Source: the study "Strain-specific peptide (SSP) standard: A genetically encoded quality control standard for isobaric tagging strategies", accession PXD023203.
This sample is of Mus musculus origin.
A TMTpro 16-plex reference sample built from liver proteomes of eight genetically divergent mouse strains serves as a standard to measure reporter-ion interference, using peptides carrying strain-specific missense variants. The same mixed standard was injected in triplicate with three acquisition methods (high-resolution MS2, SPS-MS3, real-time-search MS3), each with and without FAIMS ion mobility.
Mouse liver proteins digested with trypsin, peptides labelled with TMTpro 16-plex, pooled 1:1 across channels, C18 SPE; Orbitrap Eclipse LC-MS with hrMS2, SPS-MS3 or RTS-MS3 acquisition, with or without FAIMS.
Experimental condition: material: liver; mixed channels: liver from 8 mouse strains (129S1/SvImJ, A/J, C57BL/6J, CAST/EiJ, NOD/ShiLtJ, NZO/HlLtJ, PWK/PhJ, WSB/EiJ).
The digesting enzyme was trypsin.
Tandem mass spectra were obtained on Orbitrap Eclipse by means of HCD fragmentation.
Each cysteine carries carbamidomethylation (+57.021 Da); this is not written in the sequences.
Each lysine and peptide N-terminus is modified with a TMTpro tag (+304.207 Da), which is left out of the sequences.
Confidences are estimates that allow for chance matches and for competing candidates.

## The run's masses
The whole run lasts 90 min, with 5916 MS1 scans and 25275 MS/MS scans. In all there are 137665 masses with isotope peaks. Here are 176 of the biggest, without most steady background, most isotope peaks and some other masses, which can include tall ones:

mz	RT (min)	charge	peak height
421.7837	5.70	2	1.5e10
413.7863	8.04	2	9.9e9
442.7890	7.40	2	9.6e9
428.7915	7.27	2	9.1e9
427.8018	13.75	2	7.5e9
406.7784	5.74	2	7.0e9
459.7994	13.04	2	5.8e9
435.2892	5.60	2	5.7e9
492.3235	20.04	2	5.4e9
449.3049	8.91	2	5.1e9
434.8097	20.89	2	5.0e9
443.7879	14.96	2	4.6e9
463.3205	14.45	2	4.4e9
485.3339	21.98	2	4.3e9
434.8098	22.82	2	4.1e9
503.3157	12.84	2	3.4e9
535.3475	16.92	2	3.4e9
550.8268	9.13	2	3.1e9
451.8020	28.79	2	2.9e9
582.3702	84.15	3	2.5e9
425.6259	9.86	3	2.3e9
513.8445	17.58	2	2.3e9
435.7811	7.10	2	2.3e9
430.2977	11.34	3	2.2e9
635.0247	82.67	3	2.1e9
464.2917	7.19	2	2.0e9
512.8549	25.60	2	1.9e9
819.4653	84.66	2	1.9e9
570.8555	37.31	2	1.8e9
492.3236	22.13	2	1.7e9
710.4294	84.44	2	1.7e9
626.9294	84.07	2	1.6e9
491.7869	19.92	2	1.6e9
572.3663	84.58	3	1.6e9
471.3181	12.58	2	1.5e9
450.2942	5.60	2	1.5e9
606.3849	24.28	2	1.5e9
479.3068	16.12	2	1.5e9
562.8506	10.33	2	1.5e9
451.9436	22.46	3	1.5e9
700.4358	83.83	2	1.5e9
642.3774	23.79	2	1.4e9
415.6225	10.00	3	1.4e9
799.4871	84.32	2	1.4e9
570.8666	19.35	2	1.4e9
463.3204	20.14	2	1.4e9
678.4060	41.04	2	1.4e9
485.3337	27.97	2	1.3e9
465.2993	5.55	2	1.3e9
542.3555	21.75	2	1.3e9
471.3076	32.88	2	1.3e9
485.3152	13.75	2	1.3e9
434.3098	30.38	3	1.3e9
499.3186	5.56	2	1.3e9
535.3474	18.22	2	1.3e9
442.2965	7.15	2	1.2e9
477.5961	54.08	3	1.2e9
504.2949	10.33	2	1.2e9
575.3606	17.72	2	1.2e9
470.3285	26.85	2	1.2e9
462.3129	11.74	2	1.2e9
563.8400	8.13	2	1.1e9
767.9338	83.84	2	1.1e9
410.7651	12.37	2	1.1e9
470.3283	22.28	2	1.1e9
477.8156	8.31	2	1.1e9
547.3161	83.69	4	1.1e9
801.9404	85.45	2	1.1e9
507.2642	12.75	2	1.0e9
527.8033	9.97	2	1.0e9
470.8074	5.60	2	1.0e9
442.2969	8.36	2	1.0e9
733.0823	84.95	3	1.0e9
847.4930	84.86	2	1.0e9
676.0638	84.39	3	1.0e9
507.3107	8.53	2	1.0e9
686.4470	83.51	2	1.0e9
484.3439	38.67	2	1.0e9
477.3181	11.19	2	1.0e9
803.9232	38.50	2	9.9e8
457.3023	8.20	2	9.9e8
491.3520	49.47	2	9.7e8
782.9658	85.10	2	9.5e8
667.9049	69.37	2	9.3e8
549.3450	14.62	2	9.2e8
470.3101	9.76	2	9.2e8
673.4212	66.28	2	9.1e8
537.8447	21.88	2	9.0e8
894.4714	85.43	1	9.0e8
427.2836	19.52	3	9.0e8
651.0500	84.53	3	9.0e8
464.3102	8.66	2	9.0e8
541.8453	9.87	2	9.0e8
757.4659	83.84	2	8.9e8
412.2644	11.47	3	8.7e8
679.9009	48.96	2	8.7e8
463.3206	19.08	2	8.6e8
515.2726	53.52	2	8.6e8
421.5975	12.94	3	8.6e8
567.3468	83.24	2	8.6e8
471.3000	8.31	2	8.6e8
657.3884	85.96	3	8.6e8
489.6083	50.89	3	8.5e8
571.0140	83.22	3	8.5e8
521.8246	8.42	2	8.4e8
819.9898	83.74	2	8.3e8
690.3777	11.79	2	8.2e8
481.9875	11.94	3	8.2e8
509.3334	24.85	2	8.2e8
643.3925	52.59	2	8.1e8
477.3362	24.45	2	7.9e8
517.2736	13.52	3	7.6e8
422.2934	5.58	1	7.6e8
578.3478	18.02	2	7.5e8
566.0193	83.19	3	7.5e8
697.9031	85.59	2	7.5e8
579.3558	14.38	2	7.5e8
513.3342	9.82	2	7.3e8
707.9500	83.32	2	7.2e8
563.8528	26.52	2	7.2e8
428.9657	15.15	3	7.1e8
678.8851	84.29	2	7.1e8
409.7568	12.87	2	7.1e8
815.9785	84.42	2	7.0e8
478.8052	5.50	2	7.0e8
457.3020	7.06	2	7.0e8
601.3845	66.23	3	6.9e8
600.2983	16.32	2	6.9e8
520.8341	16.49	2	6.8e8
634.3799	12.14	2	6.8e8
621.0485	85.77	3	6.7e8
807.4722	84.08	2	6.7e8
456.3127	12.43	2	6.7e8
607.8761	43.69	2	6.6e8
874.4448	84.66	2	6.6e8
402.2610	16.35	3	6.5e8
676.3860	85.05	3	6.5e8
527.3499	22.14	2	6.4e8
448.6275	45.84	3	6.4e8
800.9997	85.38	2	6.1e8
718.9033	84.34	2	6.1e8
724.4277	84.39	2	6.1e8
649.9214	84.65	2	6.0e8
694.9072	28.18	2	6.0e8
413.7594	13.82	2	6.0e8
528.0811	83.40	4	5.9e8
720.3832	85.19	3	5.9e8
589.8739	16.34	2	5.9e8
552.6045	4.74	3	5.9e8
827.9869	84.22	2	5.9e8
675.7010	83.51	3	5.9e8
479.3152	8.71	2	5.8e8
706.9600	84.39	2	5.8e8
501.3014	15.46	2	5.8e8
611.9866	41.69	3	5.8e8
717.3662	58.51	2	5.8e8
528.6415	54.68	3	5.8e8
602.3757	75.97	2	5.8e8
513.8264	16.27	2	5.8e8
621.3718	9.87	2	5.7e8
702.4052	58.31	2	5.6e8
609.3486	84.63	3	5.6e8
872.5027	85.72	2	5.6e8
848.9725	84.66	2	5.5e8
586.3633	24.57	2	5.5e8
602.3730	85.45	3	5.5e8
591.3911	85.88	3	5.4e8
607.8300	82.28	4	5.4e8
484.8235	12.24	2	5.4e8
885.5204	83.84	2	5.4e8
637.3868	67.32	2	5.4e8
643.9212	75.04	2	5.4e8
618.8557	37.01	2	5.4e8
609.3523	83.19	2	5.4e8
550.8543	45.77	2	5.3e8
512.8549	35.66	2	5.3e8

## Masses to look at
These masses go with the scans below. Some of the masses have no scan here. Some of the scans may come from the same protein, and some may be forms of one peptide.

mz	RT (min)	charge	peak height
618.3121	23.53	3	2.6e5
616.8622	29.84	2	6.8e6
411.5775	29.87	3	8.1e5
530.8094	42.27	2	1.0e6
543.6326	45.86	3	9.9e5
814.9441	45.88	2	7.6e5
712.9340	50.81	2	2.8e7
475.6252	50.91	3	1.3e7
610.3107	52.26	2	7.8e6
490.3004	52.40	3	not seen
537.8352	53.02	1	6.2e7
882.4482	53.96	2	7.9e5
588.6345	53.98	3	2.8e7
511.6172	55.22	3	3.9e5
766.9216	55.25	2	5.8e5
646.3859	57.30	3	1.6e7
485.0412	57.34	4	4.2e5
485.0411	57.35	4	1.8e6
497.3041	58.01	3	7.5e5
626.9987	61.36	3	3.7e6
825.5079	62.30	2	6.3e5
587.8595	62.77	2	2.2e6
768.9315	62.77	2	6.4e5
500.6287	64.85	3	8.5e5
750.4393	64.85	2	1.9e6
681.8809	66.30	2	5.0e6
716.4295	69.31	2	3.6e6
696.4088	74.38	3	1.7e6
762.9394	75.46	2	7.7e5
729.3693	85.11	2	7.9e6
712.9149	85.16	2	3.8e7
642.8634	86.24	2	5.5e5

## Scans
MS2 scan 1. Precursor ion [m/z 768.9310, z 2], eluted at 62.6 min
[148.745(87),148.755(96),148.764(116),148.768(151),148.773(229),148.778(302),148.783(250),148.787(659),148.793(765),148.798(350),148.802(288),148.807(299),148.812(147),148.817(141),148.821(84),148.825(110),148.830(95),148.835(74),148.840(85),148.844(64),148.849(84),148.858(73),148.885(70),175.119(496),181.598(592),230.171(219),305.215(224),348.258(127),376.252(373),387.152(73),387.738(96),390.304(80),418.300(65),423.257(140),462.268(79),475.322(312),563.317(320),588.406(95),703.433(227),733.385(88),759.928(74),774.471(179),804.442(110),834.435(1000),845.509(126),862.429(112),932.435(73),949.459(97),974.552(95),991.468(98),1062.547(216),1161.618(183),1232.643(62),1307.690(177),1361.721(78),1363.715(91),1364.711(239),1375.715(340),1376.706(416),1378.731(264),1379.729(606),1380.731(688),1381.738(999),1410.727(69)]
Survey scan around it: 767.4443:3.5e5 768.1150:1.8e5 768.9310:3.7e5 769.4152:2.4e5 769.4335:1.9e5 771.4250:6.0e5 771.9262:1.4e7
Putative peptide: AVIDAAETSSLR
Reliability: 0.99
Protein: E3 ubiquitin/ISG15 ligase TRIM25 (Trim25, Q61510)
Peak assignments: 175.119 y1 +R | 462.268 y4 +SSL | 563.317 y5 +T | 834.435 y8 +AAE | 949.459 y9 +D | 1062.547 y10 +I | 1161.618 y11 +V | 376.252 b1 +A | 475.322 b2 +V | 588.406 b3 +I | 703.433 b4 +D | 774.471 b5 +A | 845.509 b6 +A | 974.552 b7 +E | 932.435 y9-NH3 | 348.258 a1 | 759.928 parent-H2O 2+ | 387.152 internal DAAE | 305.215 tag ion

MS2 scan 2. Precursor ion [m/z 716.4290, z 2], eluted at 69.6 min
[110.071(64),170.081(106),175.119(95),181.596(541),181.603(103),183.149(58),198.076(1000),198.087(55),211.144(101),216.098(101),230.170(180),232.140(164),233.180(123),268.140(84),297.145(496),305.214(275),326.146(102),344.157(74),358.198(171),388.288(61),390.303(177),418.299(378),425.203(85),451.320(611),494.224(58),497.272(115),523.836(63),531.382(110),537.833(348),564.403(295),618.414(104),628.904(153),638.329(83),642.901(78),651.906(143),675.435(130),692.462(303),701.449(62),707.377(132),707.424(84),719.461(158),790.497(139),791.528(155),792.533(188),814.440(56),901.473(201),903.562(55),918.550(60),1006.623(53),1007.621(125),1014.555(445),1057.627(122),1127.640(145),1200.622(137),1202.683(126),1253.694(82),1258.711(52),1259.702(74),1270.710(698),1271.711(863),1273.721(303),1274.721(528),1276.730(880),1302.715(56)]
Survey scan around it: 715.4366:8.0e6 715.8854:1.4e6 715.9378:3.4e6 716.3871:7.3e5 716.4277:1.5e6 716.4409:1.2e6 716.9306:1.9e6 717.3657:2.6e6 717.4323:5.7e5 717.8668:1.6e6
Putative peptide: ILSTAQRPLE
Reliability: 0.99
Protein: Xylulose kinase (Xylb, Q3TNA1)
Peak assignments: 358.198 y3 +PLE | 814.440 y7 | 901.473 y8 +S | 1014.555 y9 +L | 418.299 b1 +I | 531.382 b2 +L | 618.414 b3 +S | 719.461 b4 +T | 790.497 b5 +A | 918.550 b6 +Q | 537.833 b7 2+ +R | 642.901 b9 2+ +PL | 497.272 y4-NH3 | 701.449 b4-H2O | 1057.627 b7-NH3 | 390.303 a1 | 707.424 parent-H2O 2+ | 305.214 tag ion

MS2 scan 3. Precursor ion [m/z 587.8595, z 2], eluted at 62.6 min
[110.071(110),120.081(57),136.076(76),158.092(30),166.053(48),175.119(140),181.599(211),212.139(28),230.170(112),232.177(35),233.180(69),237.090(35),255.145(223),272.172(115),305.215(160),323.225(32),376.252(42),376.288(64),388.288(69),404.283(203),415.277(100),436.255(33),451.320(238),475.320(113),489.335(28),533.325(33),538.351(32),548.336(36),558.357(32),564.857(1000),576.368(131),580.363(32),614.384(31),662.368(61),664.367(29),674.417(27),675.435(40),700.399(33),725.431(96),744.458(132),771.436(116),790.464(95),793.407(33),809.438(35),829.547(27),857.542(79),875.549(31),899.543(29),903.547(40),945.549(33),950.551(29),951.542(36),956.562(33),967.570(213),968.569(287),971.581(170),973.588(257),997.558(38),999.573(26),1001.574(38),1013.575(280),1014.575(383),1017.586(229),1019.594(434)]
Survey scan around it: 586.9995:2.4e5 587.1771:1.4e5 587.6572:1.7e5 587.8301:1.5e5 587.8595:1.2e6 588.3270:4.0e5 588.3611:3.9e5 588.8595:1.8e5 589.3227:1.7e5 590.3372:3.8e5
Putative peptide: VATVS(fo)LPR
Reliability: 0.90
Protein: Trypsin (P00761, Sus scrofa), a common contaminant
Peak assignments: 175.119 y1 +R | 272.172 y2 +P | 700.399 y6 | 771.436 y7 +A | 404.283 b1 +V | 475.320 b2 +A | 576.368 b3 +T | 675.435 b4 +V | 790.464 b5 +S(fo) | 903.547 b6 +L | 158.092 y1-NH3 | 255.145 y2-NH3 | 558.357 b3-H2O | 376.288 a1 | 875.549 a6 | 305.215 tag ion

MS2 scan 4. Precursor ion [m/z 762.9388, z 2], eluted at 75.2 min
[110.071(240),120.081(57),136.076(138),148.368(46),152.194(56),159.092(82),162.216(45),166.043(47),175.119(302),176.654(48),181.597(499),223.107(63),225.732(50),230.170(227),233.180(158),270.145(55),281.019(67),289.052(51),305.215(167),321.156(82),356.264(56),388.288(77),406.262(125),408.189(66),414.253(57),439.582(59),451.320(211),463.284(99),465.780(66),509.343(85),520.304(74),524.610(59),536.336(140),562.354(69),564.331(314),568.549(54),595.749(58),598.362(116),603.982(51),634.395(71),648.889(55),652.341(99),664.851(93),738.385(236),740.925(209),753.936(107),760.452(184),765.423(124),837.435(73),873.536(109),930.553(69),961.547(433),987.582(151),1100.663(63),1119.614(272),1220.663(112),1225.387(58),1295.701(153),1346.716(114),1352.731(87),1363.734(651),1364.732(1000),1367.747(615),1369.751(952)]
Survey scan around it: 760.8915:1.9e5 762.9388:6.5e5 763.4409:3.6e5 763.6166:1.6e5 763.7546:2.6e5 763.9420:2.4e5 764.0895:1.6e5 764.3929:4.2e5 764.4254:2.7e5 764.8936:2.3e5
Putative peptide: TGTPVLGGLSYR
Reliability: 0.99
Protein: Arginase-1 (Arg1, Q61176)
Peak assignments: 175.119 y1 +R | 652.341 y6 | 765.423 y7 +L | 961.547 y9 +PV | 1119.614 y11 +GT | 406.262 b1 +T | 463.284 b2 +G | 564.331 b3 +T | 760.452 b5 +PV | 873.536 b6 +L | 930.553 b7 +G | 987.582 b8 +G | 1100.663 b9 +L | 321.156 y2-NH3 | 408.189 y3-NH3 | 536.336 a3 | 753.936 parent-H2O 2+ | 136.076 immonium Y | 305.215 tag ion

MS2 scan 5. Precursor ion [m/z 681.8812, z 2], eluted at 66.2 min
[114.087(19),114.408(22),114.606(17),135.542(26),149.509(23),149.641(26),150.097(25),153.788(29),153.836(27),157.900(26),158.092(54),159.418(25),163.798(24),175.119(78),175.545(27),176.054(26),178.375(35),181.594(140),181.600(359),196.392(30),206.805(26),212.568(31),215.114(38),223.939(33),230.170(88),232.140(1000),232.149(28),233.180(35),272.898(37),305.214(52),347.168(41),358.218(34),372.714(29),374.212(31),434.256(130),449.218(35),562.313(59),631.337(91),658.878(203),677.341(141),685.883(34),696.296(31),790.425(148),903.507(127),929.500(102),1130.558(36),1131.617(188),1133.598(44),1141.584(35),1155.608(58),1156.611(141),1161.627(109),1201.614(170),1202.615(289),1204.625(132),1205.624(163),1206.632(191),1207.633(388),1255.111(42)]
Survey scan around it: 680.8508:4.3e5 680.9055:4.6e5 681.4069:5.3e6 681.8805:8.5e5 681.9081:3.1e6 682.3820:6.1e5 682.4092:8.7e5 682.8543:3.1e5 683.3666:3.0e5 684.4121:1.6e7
Putative peptide: EGAS(fo)ILLDGR
Reliability: 0.85
Alternatives: anything else, 0.15
Protein: Methylmalonate-semialdehyde/malonate-semialdehyde dehydrogenase [acylating], mitochondrial (Aldh6a1, Q9EQ20)
Peak assignments: 175.119 y1 +R | 232.140 y2 +G | 347.168 y3 +D | 929.500 y9 | 434.256 b1 +E | 562.313 b3 +GA | 677.341 b4 +S(fo) | 790.425 b5 +I | 903.507 b6 +L | 1131.617 b8 +LD | 158.092 y1-NH3 | 215.114 y2-NH3 | 305.214 tag ion

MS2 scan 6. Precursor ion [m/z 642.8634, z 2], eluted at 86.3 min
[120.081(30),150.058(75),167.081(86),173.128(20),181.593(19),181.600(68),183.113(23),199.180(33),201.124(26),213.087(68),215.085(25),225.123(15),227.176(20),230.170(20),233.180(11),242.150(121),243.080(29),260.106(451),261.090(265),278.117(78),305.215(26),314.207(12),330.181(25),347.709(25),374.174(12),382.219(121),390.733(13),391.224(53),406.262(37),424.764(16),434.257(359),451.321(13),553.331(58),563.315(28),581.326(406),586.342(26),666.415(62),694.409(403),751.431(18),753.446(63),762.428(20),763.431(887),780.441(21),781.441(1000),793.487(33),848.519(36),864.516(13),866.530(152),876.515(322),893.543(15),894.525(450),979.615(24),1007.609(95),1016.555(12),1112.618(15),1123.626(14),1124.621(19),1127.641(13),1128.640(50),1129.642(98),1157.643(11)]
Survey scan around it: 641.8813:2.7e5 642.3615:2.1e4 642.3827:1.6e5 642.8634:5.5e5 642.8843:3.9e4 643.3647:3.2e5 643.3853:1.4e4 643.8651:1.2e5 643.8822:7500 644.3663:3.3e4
Putative peptide: EFLSLLQM
Reliability: 0.99
Protein: Cytochrome P450 2A12 (Cyp2a12, P56593)
Peak assignments: 150.058 y1 +M | 278.117 y2 +Q | 434.257 b1 +E | 581.326 b2 +F | 694.409 b3 +L | 781.441 b4 +S | 894.525 b5 +L | 1007.609 b6 +L | 260.106 y2-H2O | 261.090 y2-NH3 | 374.174 y3-NH3 | 563.315 b2-H2O | 763.431 b4-H2O | 876.515 b5-H2O | 406.262 a1 | 553.331 a2 | 666.415 a3 | 753.446 a4 | 866.530 a5 | 979.615 a6 | 173.128 internal LS-CO | 183.113 internal LS-H2O | 199.180 internal LL-CO | 201.124 internal LS | 227.176 internal LL | 242.150 internal LQ | 314.207 internal LSL | 120.081 immonium F | 305.215 tag ion

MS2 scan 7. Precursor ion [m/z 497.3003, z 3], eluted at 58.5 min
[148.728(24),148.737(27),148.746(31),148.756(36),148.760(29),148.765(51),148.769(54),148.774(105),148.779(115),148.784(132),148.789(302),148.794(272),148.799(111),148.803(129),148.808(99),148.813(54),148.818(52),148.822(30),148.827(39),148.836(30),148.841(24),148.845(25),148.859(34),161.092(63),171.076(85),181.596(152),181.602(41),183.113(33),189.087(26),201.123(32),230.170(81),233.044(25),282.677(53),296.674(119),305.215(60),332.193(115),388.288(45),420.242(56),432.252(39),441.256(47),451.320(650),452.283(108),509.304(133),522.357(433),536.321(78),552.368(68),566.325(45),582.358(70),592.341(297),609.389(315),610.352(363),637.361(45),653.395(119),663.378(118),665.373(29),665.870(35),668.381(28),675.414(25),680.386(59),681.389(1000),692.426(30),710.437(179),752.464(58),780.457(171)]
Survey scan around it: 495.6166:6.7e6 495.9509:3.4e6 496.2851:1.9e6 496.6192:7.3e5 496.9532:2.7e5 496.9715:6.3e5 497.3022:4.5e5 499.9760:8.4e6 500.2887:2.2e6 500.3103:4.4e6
Putative peptide: FGTAVTSAK
Reliability: 0.99
Protein: Serine hydrolase BPHL (Bphl, Q8R164)
Peak assignments: 451.320 y1 +K | 522.357 y2 +A | 609.389 y3 +S | 710.437 y4 +T | 452.283 b1 +F | 509.304 b2 +G | 610.352 b3 +T | 681.389 b4 +A | 780.457 b5 +V | 692.426 y4-H2O | 592.341 b3-H2O | 663.378 b4-H2O | 582.358 a3 | 653.395 a4 | 752.464 a5 | 161.092 internal TS-CO | 171.076 internal TS-H2O | 183.113 internal VT-H2O | 189.087 internal TS | 201.123 internal VT | 305.215 tag ion

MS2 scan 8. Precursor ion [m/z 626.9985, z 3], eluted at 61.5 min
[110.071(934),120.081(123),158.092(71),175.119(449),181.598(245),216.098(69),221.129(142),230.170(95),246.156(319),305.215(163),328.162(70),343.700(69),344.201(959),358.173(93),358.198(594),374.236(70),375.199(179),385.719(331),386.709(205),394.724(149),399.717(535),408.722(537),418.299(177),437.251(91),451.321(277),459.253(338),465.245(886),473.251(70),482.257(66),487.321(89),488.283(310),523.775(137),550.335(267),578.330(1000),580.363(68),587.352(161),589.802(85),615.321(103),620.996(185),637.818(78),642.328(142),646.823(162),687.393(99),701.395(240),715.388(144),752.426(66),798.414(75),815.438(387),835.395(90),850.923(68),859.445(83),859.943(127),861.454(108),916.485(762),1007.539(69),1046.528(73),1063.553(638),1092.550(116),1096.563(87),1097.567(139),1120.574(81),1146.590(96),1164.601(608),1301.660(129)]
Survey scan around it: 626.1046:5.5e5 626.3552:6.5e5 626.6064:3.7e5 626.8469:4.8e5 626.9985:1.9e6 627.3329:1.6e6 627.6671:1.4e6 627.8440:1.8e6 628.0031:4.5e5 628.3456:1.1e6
Putative peptide: CLHTFTNNVIAER
Reliability: 0.99
Protein: Cytochrome P450 4V2 (Cyp4v2, Q9DBW0)
Peak assignments: 175.119 y1 +R | 375.199 y3 +AE | 488.283 y4 +I | 587.352 y5 +V | 701.395 y6 +N | 815.438 y7 +N | 916.485 y8 +T | 1063.553 y9 +F | 1164.601 y10 +T | 1301.660 y11 +H | 465.245 b1 +C | 578.330 b2 +L | 715.388 b3 +H | 358.198 b3 2+ | 408.722 b4 2+ +T | 482.257 b5 2+ +F | 589.802 b7 2+ +TN | 646.823 b8 2+ +N | 158.092 y1-NH3 | 358.173 y3-NH3 | 1146.590 y10-H2O | 642.328 y11-H2O 2+ | 399.717 b4-H2O 2+ | 473.251 b5-H2O 2+ | 523.775 b6-H2O 2+ | 637.818 b8-H2O 2+ | 437.251 a1 | 550.335 a2 | 687.393 a3 | 620.996 parent-H2O 3+ | 216.098 internal TN | 328.162 internal NNV | 110.071 immonium H | 120.081 immonium F | 305.215 tag ion

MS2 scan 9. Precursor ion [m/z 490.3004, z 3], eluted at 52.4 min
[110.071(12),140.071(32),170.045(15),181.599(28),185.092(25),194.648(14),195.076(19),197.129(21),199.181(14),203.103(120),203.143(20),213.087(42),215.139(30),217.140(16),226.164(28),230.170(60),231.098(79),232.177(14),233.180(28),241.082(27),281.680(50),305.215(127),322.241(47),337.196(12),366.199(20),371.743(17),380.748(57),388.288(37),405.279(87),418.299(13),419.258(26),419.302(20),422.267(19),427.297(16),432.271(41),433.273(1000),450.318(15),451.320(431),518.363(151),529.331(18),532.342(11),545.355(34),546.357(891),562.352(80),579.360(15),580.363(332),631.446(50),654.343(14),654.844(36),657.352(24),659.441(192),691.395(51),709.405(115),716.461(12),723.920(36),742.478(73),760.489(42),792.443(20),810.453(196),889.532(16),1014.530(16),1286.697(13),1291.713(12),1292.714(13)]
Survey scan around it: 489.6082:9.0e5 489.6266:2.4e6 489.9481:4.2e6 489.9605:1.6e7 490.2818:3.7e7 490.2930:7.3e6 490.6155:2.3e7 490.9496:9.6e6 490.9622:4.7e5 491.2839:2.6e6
Putative peptide: QLITEEK
Reliability: 0.99
Protein: Dipeptidyl peptidase 4 (Dpp4, P28843)
Peak assignments: 451.320 y1 +K | 226.164 y1 2+ | 580.363 y2 +E | 709.405 y3 +E | 810.453 y4 +T | 433.273 b1 +Q | 546.357 b2 +L | 659.441 b3 +I | 760.489 b4 +T | 889.532 b5 +E | 562.352 y2-H2O | 281.680 y2-H2O 2+ | 691.395 y3-H2O | 792.443 y4-H2O | 529.331 b2-NH3 | 742.478 b4-H2O | 405.279 a1 | 518.363 a2 | 631.446 a3 | 197.129 internal IT-H2O | 203.103 internal TE-CO | 213.087 internal TE-H2O | 215.139 internal IT | 231.098 internal TE | 305.215 tag ion

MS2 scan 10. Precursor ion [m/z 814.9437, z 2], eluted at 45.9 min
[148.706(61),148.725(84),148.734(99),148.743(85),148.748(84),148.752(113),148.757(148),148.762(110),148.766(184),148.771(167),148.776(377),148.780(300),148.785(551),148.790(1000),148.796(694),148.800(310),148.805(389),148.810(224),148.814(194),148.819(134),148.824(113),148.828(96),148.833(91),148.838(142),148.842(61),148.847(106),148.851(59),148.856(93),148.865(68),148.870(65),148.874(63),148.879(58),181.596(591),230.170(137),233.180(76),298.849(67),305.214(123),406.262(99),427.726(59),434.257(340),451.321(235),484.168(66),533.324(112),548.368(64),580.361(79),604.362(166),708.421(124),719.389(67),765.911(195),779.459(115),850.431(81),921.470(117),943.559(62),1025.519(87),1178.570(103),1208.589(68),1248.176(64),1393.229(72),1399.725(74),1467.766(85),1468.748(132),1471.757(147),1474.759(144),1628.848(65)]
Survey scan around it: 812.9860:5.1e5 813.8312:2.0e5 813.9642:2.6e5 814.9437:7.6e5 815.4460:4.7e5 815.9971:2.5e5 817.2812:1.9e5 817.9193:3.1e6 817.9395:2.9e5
Putative peptide: EVAS(fo)MAQEK
Reliability: 0.90
Protein: 2-oxoisovalerate dehydrogenase subunit beta, mitochondrial (Bckdhb, Q6P3A8)
Peak assignments: 451.321 y1 +K | 580.361 y2 +E | 708.421 y3 +Q | 779.459 y4 +A | 1025.519 y6 +S(fo)M | 434.257 b1 +E | 533.324 b2 +V | 604.362 b3 +A | 719.389 b4 +S(fo) | 850.431 b5 +M | 921.470 b6 +A | 1178.570 b8 +QE | 406.262 a1 | 305.214 tag ion

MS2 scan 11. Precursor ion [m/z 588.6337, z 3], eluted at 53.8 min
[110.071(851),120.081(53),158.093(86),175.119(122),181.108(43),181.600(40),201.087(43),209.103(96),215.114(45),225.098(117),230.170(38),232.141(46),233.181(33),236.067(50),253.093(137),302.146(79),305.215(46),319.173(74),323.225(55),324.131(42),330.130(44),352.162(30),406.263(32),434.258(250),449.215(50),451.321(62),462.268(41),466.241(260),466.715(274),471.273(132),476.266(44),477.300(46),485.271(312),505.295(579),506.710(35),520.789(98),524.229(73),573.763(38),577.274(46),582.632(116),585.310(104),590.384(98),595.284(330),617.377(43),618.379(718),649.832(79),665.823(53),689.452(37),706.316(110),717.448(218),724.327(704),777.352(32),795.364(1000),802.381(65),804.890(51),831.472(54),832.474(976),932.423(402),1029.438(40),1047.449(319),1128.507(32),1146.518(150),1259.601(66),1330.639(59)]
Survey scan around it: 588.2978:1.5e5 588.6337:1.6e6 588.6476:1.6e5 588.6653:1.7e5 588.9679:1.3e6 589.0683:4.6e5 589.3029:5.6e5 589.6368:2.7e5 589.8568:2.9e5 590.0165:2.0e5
Putative peptide: EALVDHAEEFSGR
Reliability: 0.99
Protein: Cytochrome P450 2A12 (Cyp2a12, P56593)
Peak assignments: 175.119 y1 +R | 232.141 y2 +G | 319.173 y3 +S | 466.241 y4 +F | 595.284 y5 +E | 724.327 y6 +E | 795.364 y7 +A | 932.423 y8 +H | 466.715 y8 2+ | 1047.449 y9 +D | 524.229 y9 2+ | 1146.518 y10 +V | 573.763 y10 2+ | 1259.601 y11 +L | 1330.639 y12 +A | 665.823 y12 2+ | 434.258 b1 +E | 505.295 b2 +A | 618.379 b3 +L | 717.448 b4 +V | 832.474 b5 +D | 485.271 b6 2+ +H | 520.789 b7 2+ +A | 585.310 b8 2+ +E | 649.832 b9 2+ +E | 158.093 y1-NH3 | 215.114 y2-NH3 | 302.146 y3-NH3 | 449.215 y4-NH3 | 577.274 y5-H2O | 706.316 y6-H2O | 777.352 y7-H2O | 1029.438 y9-H2O | 1128.507 y10-H2O | 476.266 b6-H2O 2+ | 406.263 a1 | 477.300 a2 | 590.384 a3 | 689.452 a4 | 582.632 parent-H2O 3+ | 181.108 internal HA-CO | 201.087 internal AE | 209.103 internal HA | 225.098 internal DH-CO | 253.093 internal DH | 324.131 internal DHA | 330.130 internal AEE | 352.162 internal VDH | 110.071 immonium H | 120.081 immonium F | 305.215 tag ion

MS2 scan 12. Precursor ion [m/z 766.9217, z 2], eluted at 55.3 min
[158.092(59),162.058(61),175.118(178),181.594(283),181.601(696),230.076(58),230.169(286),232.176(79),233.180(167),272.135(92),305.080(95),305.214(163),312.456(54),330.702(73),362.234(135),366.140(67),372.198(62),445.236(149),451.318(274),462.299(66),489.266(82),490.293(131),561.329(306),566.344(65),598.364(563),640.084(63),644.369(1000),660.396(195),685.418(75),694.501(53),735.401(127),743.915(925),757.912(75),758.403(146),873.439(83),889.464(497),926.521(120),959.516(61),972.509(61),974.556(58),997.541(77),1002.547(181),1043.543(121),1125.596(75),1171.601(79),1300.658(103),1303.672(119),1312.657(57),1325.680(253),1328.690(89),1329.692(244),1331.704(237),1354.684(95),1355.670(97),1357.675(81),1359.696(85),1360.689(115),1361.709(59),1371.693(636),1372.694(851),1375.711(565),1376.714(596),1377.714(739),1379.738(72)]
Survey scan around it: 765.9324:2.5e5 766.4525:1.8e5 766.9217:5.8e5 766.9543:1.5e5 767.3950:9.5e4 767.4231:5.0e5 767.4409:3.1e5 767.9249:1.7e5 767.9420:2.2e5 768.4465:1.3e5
Putative peptide: GQAVNDLIT(fo)NR
Reliability: 0.85
Alternatives: anything else, 0.15
Protein: Carboxylesterase 1F (Ces1f, Q91WU0)
Peak assignments: 175.118 y1 +R | 644.369 y5 | 873.439 y7 +ND | 972.509 y8 +V | 1043.543 y9 +A | 1171.601 y10 +Q | 362.234 b1 +G | 490.293 b2 +Q | 561.329 b3 +A | 660.396 b4 +V | 889.464 b6 +ND | 1002.547 b7 +L | 158.092 y1-NH3 | 272.135 y2-NH3 | 462.299 a2 | 974.556 a7 | 757.912 parent-H2O 2+ | 758.403 parent-NH3 2+ | 305.214 tag ion

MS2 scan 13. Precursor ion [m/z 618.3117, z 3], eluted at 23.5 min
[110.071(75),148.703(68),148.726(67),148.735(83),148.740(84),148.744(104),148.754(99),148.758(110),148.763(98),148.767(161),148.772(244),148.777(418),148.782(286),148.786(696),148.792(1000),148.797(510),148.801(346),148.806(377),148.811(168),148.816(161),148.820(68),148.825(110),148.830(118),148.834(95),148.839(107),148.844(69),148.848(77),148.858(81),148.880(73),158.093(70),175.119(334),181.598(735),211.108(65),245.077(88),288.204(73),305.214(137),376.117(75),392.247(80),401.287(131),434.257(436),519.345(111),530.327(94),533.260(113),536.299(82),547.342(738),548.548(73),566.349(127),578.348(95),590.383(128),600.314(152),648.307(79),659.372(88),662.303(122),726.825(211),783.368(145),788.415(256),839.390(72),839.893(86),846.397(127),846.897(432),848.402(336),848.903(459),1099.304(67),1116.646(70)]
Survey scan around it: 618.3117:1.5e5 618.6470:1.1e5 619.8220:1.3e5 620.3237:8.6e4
Putative peptide: SSGREEDEEELLR
Reliability: 0.95
Protein: Actin-binding LIM protein 1 (Ablim1, Q8K4G5)
Peak assignments: 175.119 y1 +R | 288.204 y2 +L | 401.287 y3 +L | 530.327 y4 +E | 659.372 y5 +E | 788.415 y6 +E | 392.247 b1 +S | 536.299 b3 +SG | 533.260 b7 2+ | 662.303 b9 2+ +EE | 726.825 b10 2+ +E | 783.368 b11 2+ +L | 158.093 y1-NH3 | 305.214 tag ion

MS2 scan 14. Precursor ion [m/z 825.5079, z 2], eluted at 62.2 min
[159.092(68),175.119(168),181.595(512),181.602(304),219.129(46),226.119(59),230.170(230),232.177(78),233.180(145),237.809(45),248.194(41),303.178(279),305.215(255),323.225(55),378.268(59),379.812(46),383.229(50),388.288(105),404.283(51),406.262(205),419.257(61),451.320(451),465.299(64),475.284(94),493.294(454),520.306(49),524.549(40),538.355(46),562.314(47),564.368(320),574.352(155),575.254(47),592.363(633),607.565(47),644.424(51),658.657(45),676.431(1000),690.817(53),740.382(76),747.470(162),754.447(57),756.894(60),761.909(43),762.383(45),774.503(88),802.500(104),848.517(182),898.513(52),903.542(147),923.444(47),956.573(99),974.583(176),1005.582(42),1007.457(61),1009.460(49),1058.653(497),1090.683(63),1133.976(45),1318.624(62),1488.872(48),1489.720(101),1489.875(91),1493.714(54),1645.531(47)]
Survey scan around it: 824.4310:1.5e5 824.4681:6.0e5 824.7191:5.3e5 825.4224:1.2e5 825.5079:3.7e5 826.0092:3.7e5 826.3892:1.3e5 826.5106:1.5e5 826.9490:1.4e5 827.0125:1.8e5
Putative peptide: TSVPLTAPQK
Reliability: 0.99
Protein: Ganglioside GM2 activator (Gm2a, Q60648)
Peak assignments: 451.320 y1 +K | 676.431 y3 +PQ | 747.470 y4 +A | 848.517 y5 +T | 1058.653 y7 +PL | 406.262 b1 +T | 493.294 b2 +S | 592.363 b3 +V | 802.500 b5 +PL | 903.542 b6 +T | 974.583 b7 +A | 475.284 b2-H2O | 574.352 b3-H2O | 956.573 b7-H2O | 378.268 a1 | 465.299 a2 | 564.368 a3 | 774.503 a5 | 226.119 internal PQ | 383.229 internal PLTA | 305.215 tag ion

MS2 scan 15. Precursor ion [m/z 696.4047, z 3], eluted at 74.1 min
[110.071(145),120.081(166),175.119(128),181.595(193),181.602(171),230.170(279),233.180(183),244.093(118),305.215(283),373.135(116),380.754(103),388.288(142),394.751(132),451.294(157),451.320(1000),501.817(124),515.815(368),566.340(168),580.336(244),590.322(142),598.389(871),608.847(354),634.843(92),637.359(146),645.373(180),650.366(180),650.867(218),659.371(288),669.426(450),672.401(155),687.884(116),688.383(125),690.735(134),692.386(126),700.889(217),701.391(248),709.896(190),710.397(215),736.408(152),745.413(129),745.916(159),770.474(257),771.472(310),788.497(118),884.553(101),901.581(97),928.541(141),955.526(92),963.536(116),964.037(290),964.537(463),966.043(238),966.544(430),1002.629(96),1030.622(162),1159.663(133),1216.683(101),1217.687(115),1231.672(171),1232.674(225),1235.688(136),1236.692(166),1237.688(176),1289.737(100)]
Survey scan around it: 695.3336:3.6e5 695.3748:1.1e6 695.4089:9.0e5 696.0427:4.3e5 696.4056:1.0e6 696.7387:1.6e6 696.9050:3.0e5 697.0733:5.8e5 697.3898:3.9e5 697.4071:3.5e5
Putative peptide: REVVLEEGTTAFK
Reliability: 0.99
Protein: Platelet glycoprotein 4 (Cd36, Q08857)
Peak assignments: 451.320 y1 +K | 598.389 y2 +F | 669.426 y3 +A | 770.474 y4 +T | 928.541 y6 +GT | 650.366 y9 2+ +LEE | 788.497 b4 | 394.751 b4 2+ | 901.581 b5 +L | 451.294 b5 2+ | 1030.622 b6 +E | 515.815 b6 2+ | 1159.663 b7 +E | 580.336 b7 2+ | 1216.683 b8 +G | 608.847 b8 2+ | 659.371 b9 2+ +T | 709.896 b10 2+ +T | 745.413 b11 2+ +A | 672.401 b3-NH3 | 771.472 b4-NH3 | 884.553 b5-NH3 | 700.889 b10-H2O 2+ | 736.408 b11-H2O 2+ | 1002.629 a6 | 690.735 parent-NH3 3+ | 120.081 immonium F | 305.215 tag ion | 650.867 y9 2+ isotope | 701.391 b10-H2O 2+ isotope | 710.397 b10 2+ isotope | 745.916 b11 2+ isotope | 1217.687 b8 isotope

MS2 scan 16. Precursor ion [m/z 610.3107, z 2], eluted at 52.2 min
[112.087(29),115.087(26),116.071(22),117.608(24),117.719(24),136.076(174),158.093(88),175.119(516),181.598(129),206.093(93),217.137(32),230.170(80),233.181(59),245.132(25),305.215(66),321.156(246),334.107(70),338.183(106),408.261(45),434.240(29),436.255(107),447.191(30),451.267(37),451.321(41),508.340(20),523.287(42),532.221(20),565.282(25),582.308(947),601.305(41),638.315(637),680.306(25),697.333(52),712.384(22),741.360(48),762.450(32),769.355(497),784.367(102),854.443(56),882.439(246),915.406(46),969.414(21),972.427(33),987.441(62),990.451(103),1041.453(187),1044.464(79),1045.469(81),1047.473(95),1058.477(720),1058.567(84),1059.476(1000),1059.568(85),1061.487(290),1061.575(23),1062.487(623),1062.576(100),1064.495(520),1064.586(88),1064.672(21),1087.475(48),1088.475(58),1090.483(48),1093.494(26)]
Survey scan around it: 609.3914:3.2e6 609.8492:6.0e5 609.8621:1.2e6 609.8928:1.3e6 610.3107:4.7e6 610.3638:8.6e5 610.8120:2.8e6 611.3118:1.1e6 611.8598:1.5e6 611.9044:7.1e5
Putative peptide: MSDMIYR
Reliability: 0.99
Protein: Cytochrome P450 4V2 (Cyp4v2, Q9DBW0)
Peak assignments: 175.119 y1 +R | 338.183 y2 +Y | 451.267 y3 +I | 582.308 y4 +M | 697.333 y5 +D | 784.367 y6 +S | 436.255 b1 +M | 523.287 b2 +S | 638.315 b3 +D | 769.355 b4 +M | 882.439 b5 +I | 158.093 y1-NH3 | 321.156 y2-NH3 | 434.240 y3-NH3 | 565.282 y4-NH3 | 680.306 y5-NH3 | 408.261 a1 | 741.360 a4 | 854.443 a5 | 601.305 parent-H2O 2+ | 217.137 internal MI-CO | 245.132 internal MI | 334.107 internal SDM | 447.191 internal SDMI | 112.087 immonium R-NH3 | 136.076 immonium Y | 305.215 tag ion

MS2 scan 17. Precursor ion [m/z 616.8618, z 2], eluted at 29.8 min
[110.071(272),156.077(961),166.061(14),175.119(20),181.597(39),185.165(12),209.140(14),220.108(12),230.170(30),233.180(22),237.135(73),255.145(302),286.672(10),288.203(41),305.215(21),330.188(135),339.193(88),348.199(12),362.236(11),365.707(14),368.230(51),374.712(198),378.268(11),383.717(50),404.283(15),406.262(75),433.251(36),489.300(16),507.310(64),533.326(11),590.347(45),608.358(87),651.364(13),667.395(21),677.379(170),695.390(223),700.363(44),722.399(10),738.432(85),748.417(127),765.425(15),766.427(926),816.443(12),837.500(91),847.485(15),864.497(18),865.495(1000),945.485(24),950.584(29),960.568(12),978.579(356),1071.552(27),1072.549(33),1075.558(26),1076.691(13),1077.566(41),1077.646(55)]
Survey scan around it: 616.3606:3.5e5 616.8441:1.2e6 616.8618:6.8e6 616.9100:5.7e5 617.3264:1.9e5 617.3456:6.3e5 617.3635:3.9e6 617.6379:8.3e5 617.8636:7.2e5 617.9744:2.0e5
Putative peptide: TTTSAVIVH
Reliability: 0.99
Protein: Carboxylesterase 1F (Ces1f, Q91WU0)
Peak assignments: 156.077 y1 +H | 255.145 y2 +V | 368.230 y3 +I | 406.262 b1 +T | 507.310 b2 +T | 608.358 b3 +T | 695.390 b4 +S | 766.427 b5 +A | 865.495 b6 +V | 978.579 b7 +I | 1077.646 b8 +V | 237.135 y2-H2O | 489.300 b2-H2O | 590.347 b3-H2O | 677.379 b4-H2O | 748.417 b5-H2O | 847.485 b6-H2O | 960.568 b7-H2O | 378.268 a1 | 667.395 a4 | 738.432 a5 | 837.500 a6 | 950.584 a7 | 110.071 immonium H | 305.215 tag ion

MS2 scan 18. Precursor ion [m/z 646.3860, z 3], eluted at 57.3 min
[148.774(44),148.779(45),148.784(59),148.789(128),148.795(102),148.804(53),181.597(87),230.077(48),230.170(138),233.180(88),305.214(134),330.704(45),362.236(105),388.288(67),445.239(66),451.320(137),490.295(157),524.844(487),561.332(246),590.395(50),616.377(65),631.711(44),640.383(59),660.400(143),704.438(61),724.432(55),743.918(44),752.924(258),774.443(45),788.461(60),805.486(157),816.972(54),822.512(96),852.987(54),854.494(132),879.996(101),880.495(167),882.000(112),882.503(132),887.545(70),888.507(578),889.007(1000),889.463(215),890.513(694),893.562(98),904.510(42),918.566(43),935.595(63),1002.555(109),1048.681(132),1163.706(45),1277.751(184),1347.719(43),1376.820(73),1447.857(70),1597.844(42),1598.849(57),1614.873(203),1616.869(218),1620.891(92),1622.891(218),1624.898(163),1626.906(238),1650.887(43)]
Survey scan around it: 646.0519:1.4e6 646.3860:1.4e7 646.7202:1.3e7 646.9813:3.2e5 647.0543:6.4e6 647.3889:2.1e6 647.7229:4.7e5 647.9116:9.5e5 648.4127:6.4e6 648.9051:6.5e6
Relative to scan 12, the neutral mass is about 404.31 Da heavier. Shared peaks include that scan's b1, b2, b3, b4, b6 and b7. Shifted by that mass: that scan's y5 to 1048.681 (y6 here), y7 to 1277.751 (y8 here), y8 to 1376.820 (y9 here), y9 to 1447.857 (y10 here).
Putative peptide: GQAVNDLITNRK
Reliability: 0.99
Protein: Carboxylesterase 1F (Ces1f, Q91WU0)
Peak assignments: 451.320 y1 +K | 822.512 y4 +TNR | 935.595 y5 +I | 1048.681 y6 +L | 524.844 y6 2+ | 1163.706 y7 +D | 1277.751 y8 +N | 1376.820 y9 +V | 1447.857 y10 +A | 724.432 y10 2+ | 788.461 y11 2+ +Q | 362.236 b1 +G | 490.295 b2 +Q | 561.332 b3 +A | 660.400 b4 +V | 774.443 b5 +N | 889.463 b6 +D | 1002.555 b7 +L | 743.918 b11 2+ | 590.395 y2-NH3 | 704.438 y3-NH3 | 805.486 y4-NH3 | 918.566 y5-NH3 | 640.383 parent-H2O 3+ | 305.214 tag ion

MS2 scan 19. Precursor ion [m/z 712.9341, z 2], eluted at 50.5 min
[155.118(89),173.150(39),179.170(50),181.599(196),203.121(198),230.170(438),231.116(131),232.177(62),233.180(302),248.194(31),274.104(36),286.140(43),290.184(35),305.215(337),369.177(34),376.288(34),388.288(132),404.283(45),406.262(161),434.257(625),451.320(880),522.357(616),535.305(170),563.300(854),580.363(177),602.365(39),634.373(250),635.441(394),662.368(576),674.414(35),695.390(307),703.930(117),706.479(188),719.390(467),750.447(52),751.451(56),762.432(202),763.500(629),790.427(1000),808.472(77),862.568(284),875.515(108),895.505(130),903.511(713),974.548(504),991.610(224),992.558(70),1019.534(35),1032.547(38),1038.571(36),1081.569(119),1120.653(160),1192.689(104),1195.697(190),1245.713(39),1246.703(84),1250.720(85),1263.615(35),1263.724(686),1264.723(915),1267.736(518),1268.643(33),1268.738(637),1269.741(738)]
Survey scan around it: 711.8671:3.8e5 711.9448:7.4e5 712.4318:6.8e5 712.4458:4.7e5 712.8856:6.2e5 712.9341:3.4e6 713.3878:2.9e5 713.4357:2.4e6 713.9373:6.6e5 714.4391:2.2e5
Putative peptide: EEVGALAK
Reliability: 0.99
Protein: Phenylalanine-4-hydroxylase (Pah, P16331)
Peak assignments: 451.320 y1 +K | 522.357 y2 +A | 635.441 y3 +L | 706.479 y4 +A | 763.500 y5 +G | 862.568 y6 +V | 991.610 y7 +E | 434.257 b1 +E | 563.300 b2 +E | 662.368 b3 +V | 719.390 b4 +G | 790.427 b5 +A | 903.511 b6 +L | 974.548 b7 +A | 406.262 a1 | 535.305 a2 | 634.373 a3 | 762.432 a5 | 875.515 a6 | 703.930 parent-H2O 2+ | 286.140 internal EVG | 305.215 tag ion

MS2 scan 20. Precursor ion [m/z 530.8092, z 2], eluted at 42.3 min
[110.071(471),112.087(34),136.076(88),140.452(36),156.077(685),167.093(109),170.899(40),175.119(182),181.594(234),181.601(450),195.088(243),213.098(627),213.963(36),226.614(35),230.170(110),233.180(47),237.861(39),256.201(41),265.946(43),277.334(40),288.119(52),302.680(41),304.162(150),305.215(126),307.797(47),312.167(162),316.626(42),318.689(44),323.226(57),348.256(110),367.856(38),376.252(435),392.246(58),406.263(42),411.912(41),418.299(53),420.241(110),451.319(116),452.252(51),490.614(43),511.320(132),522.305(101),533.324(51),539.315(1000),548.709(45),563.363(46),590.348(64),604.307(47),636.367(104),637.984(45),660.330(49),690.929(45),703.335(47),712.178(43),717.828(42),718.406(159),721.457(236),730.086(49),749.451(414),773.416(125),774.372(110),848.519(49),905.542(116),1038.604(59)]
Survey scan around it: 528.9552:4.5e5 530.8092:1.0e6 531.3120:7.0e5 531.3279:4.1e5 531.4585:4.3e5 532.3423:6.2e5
Putative peptide: AYPLVGH
Reliability: 0.99
Protein: Cytochrome P450 4V2 (Cyp4v2, Q9DBW0)
Peak assignments: 156.077 y1 +H | 213.098 y2 +G | 312.167 y3 +V | 522.305 y5 +PL | 376.252 b1 +A | 539.315 b2 +Y | 636.367 b3 +P | 749.451 b4 +L | 848.519 b5 +V | 905.542 b6 +G | 195.088 y2-H2O | 348.256 a1 | 511.320 a2 | 721.457 a4 | 110.071 immonium H | 136.076 immonium Y | 305.215 tag ion

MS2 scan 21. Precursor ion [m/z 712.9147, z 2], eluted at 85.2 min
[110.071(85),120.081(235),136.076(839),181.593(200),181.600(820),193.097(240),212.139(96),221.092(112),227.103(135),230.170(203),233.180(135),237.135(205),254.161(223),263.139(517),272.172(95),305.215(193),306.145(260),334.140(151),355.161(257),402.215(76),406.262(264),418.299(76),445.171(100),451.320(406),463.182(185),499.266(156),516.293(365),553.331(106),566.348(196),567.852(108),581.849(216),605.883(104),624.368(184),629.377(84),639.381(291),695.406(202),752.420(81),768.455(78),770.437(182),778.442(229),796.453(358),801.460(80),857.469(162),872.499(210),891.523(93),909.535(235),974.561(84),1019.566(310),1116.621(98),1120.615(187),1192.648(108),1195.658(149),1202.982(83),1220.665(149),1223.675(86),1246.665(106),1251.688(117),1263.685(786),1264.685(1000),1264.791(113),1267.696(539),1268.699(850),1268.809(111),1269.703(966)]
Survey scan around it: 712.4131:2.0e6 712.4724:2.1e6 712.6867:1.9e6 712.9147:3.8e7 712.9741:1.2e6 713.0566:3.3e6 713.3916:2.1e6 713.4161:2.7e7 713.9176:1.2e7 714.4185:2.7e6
Putative peptide: TFAATIPRPF
Reliability: 0.99
Protein: Phenylalanine-4-hydroxylase (Pah, P16331)
Peak assignments: 263.139 y2 +PF | 516.293 y4 +PR | 629.377 y5 +I | 801.460 y7 +AT | 872.499 y8 +A | 1019.566 y9 +F | 406.262 b1 +T | 553.331 b2 +F | 624.368 b3 +A | 695.406 b4 +A | 796.453 b5 +T | 909.535 b6 +I | 581.849 b8 2+ +PR | 402.215 y3-NH3 | 499.266 y4-NH3 | 778.442 b5-H2O | 891.523 b6-H2O | 768.455 a5 | 120.081 immonium F | 305.215 tag ion

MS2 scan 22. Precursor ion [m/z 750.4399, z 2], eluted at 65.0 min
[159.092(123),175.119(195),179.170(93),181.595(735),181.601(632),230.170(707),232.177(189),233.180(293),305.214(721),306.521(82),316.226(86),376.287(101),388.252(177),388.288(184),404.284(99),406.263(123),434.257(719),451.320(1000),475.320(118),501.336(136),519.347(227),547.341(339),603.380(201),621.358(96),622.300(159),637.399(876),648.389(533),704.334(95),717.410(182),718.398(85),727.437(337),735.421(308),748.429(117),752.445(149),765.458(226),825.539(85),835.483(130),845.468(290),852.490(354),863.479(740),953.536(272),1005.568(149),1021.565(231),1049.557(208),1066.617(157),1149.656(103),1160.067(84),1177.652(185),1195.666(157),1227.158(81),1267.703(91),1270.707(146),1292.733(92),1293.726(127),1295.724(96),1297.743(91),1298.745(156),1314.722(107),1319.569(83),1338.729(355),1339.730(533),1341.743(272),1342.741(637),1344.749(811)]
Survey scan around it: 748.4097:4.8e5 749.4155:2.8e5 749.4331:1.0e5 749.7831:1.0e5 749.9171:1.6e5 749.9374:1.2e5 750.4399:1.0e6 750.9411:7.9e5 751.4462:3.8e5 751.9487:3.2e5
Putative peptide: T(fo)ITSQWK
Reliability: 0.85
Alternatives: TIT(fo)SQWK, 0.05
Too few site-determining ions to place the modification firmly.
Protein: Methylmalonate-semialdehyde/malonate-semialdehyde dehydrogenase [acylating], mitochondrial (Aldh6a1, Q9EQ20) (or a close relative)
Peak assignments for the leading candidate: 451.320 y1 +K | 637.399 y2 +W | 765.458 y3 +Q | 852.490 y4 +S | 953.536 y5 +T | 1066.617 y6 +I | 434.257 b1 +T(fo) | 547.341 b2 +I | 648.389 b3 +T | 735.421 b4 +S | 863.479 b5 +Q | 1049.557 b6 +W | 748.429 y3-NH3 | 717.410 b4-H2O | 845.468 b5-H2O | 406.263 a1 | 519.347 a2 | 835.483 a5 | 1021.565 a6 | 159.092 immonium W | 305.214 tag ion

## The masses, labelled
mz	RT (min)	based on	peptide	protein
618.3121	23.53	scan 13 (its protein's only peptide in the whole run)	SSGREEDEEELLR	Ablim1 (rests on one peptide)
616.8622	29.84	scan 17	TTTSAVIVH	Ces1f
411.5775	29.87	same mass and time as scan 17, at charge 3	TTTSAVIVH	Ces1f
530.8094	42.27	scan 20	AYPLVGH	Cyp4v2
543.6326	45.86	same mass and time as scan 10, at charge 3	EVAS(fo)MAQEK	Bckdhb
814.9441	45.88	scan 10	EVAS(fo)MAQEK	Bckdhb
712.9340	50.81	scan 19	EEVGALAK	Pah
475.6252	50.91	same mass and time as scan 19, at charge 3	EEVGALAK	Pah
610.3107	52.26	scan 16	MSDMIYR	Cyp4v2
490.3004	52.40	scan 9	QLITEEK	Dpp4
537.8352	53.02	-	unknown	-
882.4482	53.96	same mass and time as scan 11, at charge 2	EALVDHAEEFSGR	Cyp2a12
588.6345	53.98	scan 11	EALVDHAEEFSGR	Cyp2a12
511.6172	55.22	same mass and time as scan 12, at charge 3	GQAVNDLIT(fo)NR	Ces1f
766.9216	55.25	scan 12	GQAVNDLIT(fo)NR	Ces1f
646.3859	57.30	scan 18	GQAVNDLITNRK	Ces1f
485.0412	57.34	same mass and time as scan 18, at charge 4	GQAVNDLITNRK	Ces1f
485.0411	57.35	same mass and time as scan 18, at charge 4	GQAVNDLITNRK	Ces1f
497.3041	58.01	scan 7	FGTAVTSAK	Bphl
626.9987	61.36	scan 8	CLHTFTNNVIAER	Cyp4v2
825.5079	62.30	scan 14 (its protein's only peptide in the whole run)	TSVPLTAPQK	Gm2a (rests on one peptide)
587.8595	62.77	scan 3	VATVS(fo)LPR	Trypsin (P00761) of Sus scrofa, a contaminant
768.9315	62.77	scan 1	AVIDAAETSSLR	Trim25
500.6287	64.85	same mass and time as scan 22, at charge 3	T(fo)ITSQWK (site uncertain)	Aldh6a1 (or a close relative)
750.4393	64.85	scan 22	T(fo)ITSQWK (site uncertain)	Aldh6a1 (or a close relative)
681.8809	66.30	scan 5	EGAS(fo)ILLDGR	Aldh6a1
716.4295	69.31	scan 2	ILSTAQRPLE	Xylb
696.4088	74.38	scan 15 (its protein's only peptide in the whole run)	REVVLEEGTTAFK	Cd36 (rests on one peptide)
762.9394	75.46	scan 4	TGTPVLGGLSYR	Arg1
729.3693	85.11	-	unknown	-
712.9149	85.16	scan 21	TFAATIPRPF	Pah
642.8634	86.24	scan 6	EFLSLLQM	Cyp2a12

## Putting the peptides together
- Scans 5 and 22: 2 peptides of Methylmalonate-semialdehyde/malonate-semialdehyde dehydrogenase [acylating], mitochondrial (Aldh6a1, Q9EQ20). These scans cover residues 377-386 and 511-517 of its 535 residues. 1 of the peptides could also come from a close relative.
- Scans 6 and 11: 2 peptides of Cytochrome P450 2A12 (Cyp2a12, P56593). These scans cover residues 88-100 and 196-203 of its 492 residues.
- Scans 8, 16 and 20: 3 peptides of Cytochrome P450 4V2 (Cyp4v2, Q9DBW0). These scans cover residues 56-62, 226-232 and 260-272 of its 525 residues.
- Scans 12, 17 and 18: 3 peptides of Carboxylesterase 1F (Ces1f, Q91WU0). These scans cover residues 94-105 and 275-283 of its 561 residues.
- Scans 19 and 21: 2 peptides of Phenylalanine-4-hydroxylase (Pah, P16331). These scans cover residues 43-50 and 401-410 of its 453 residues.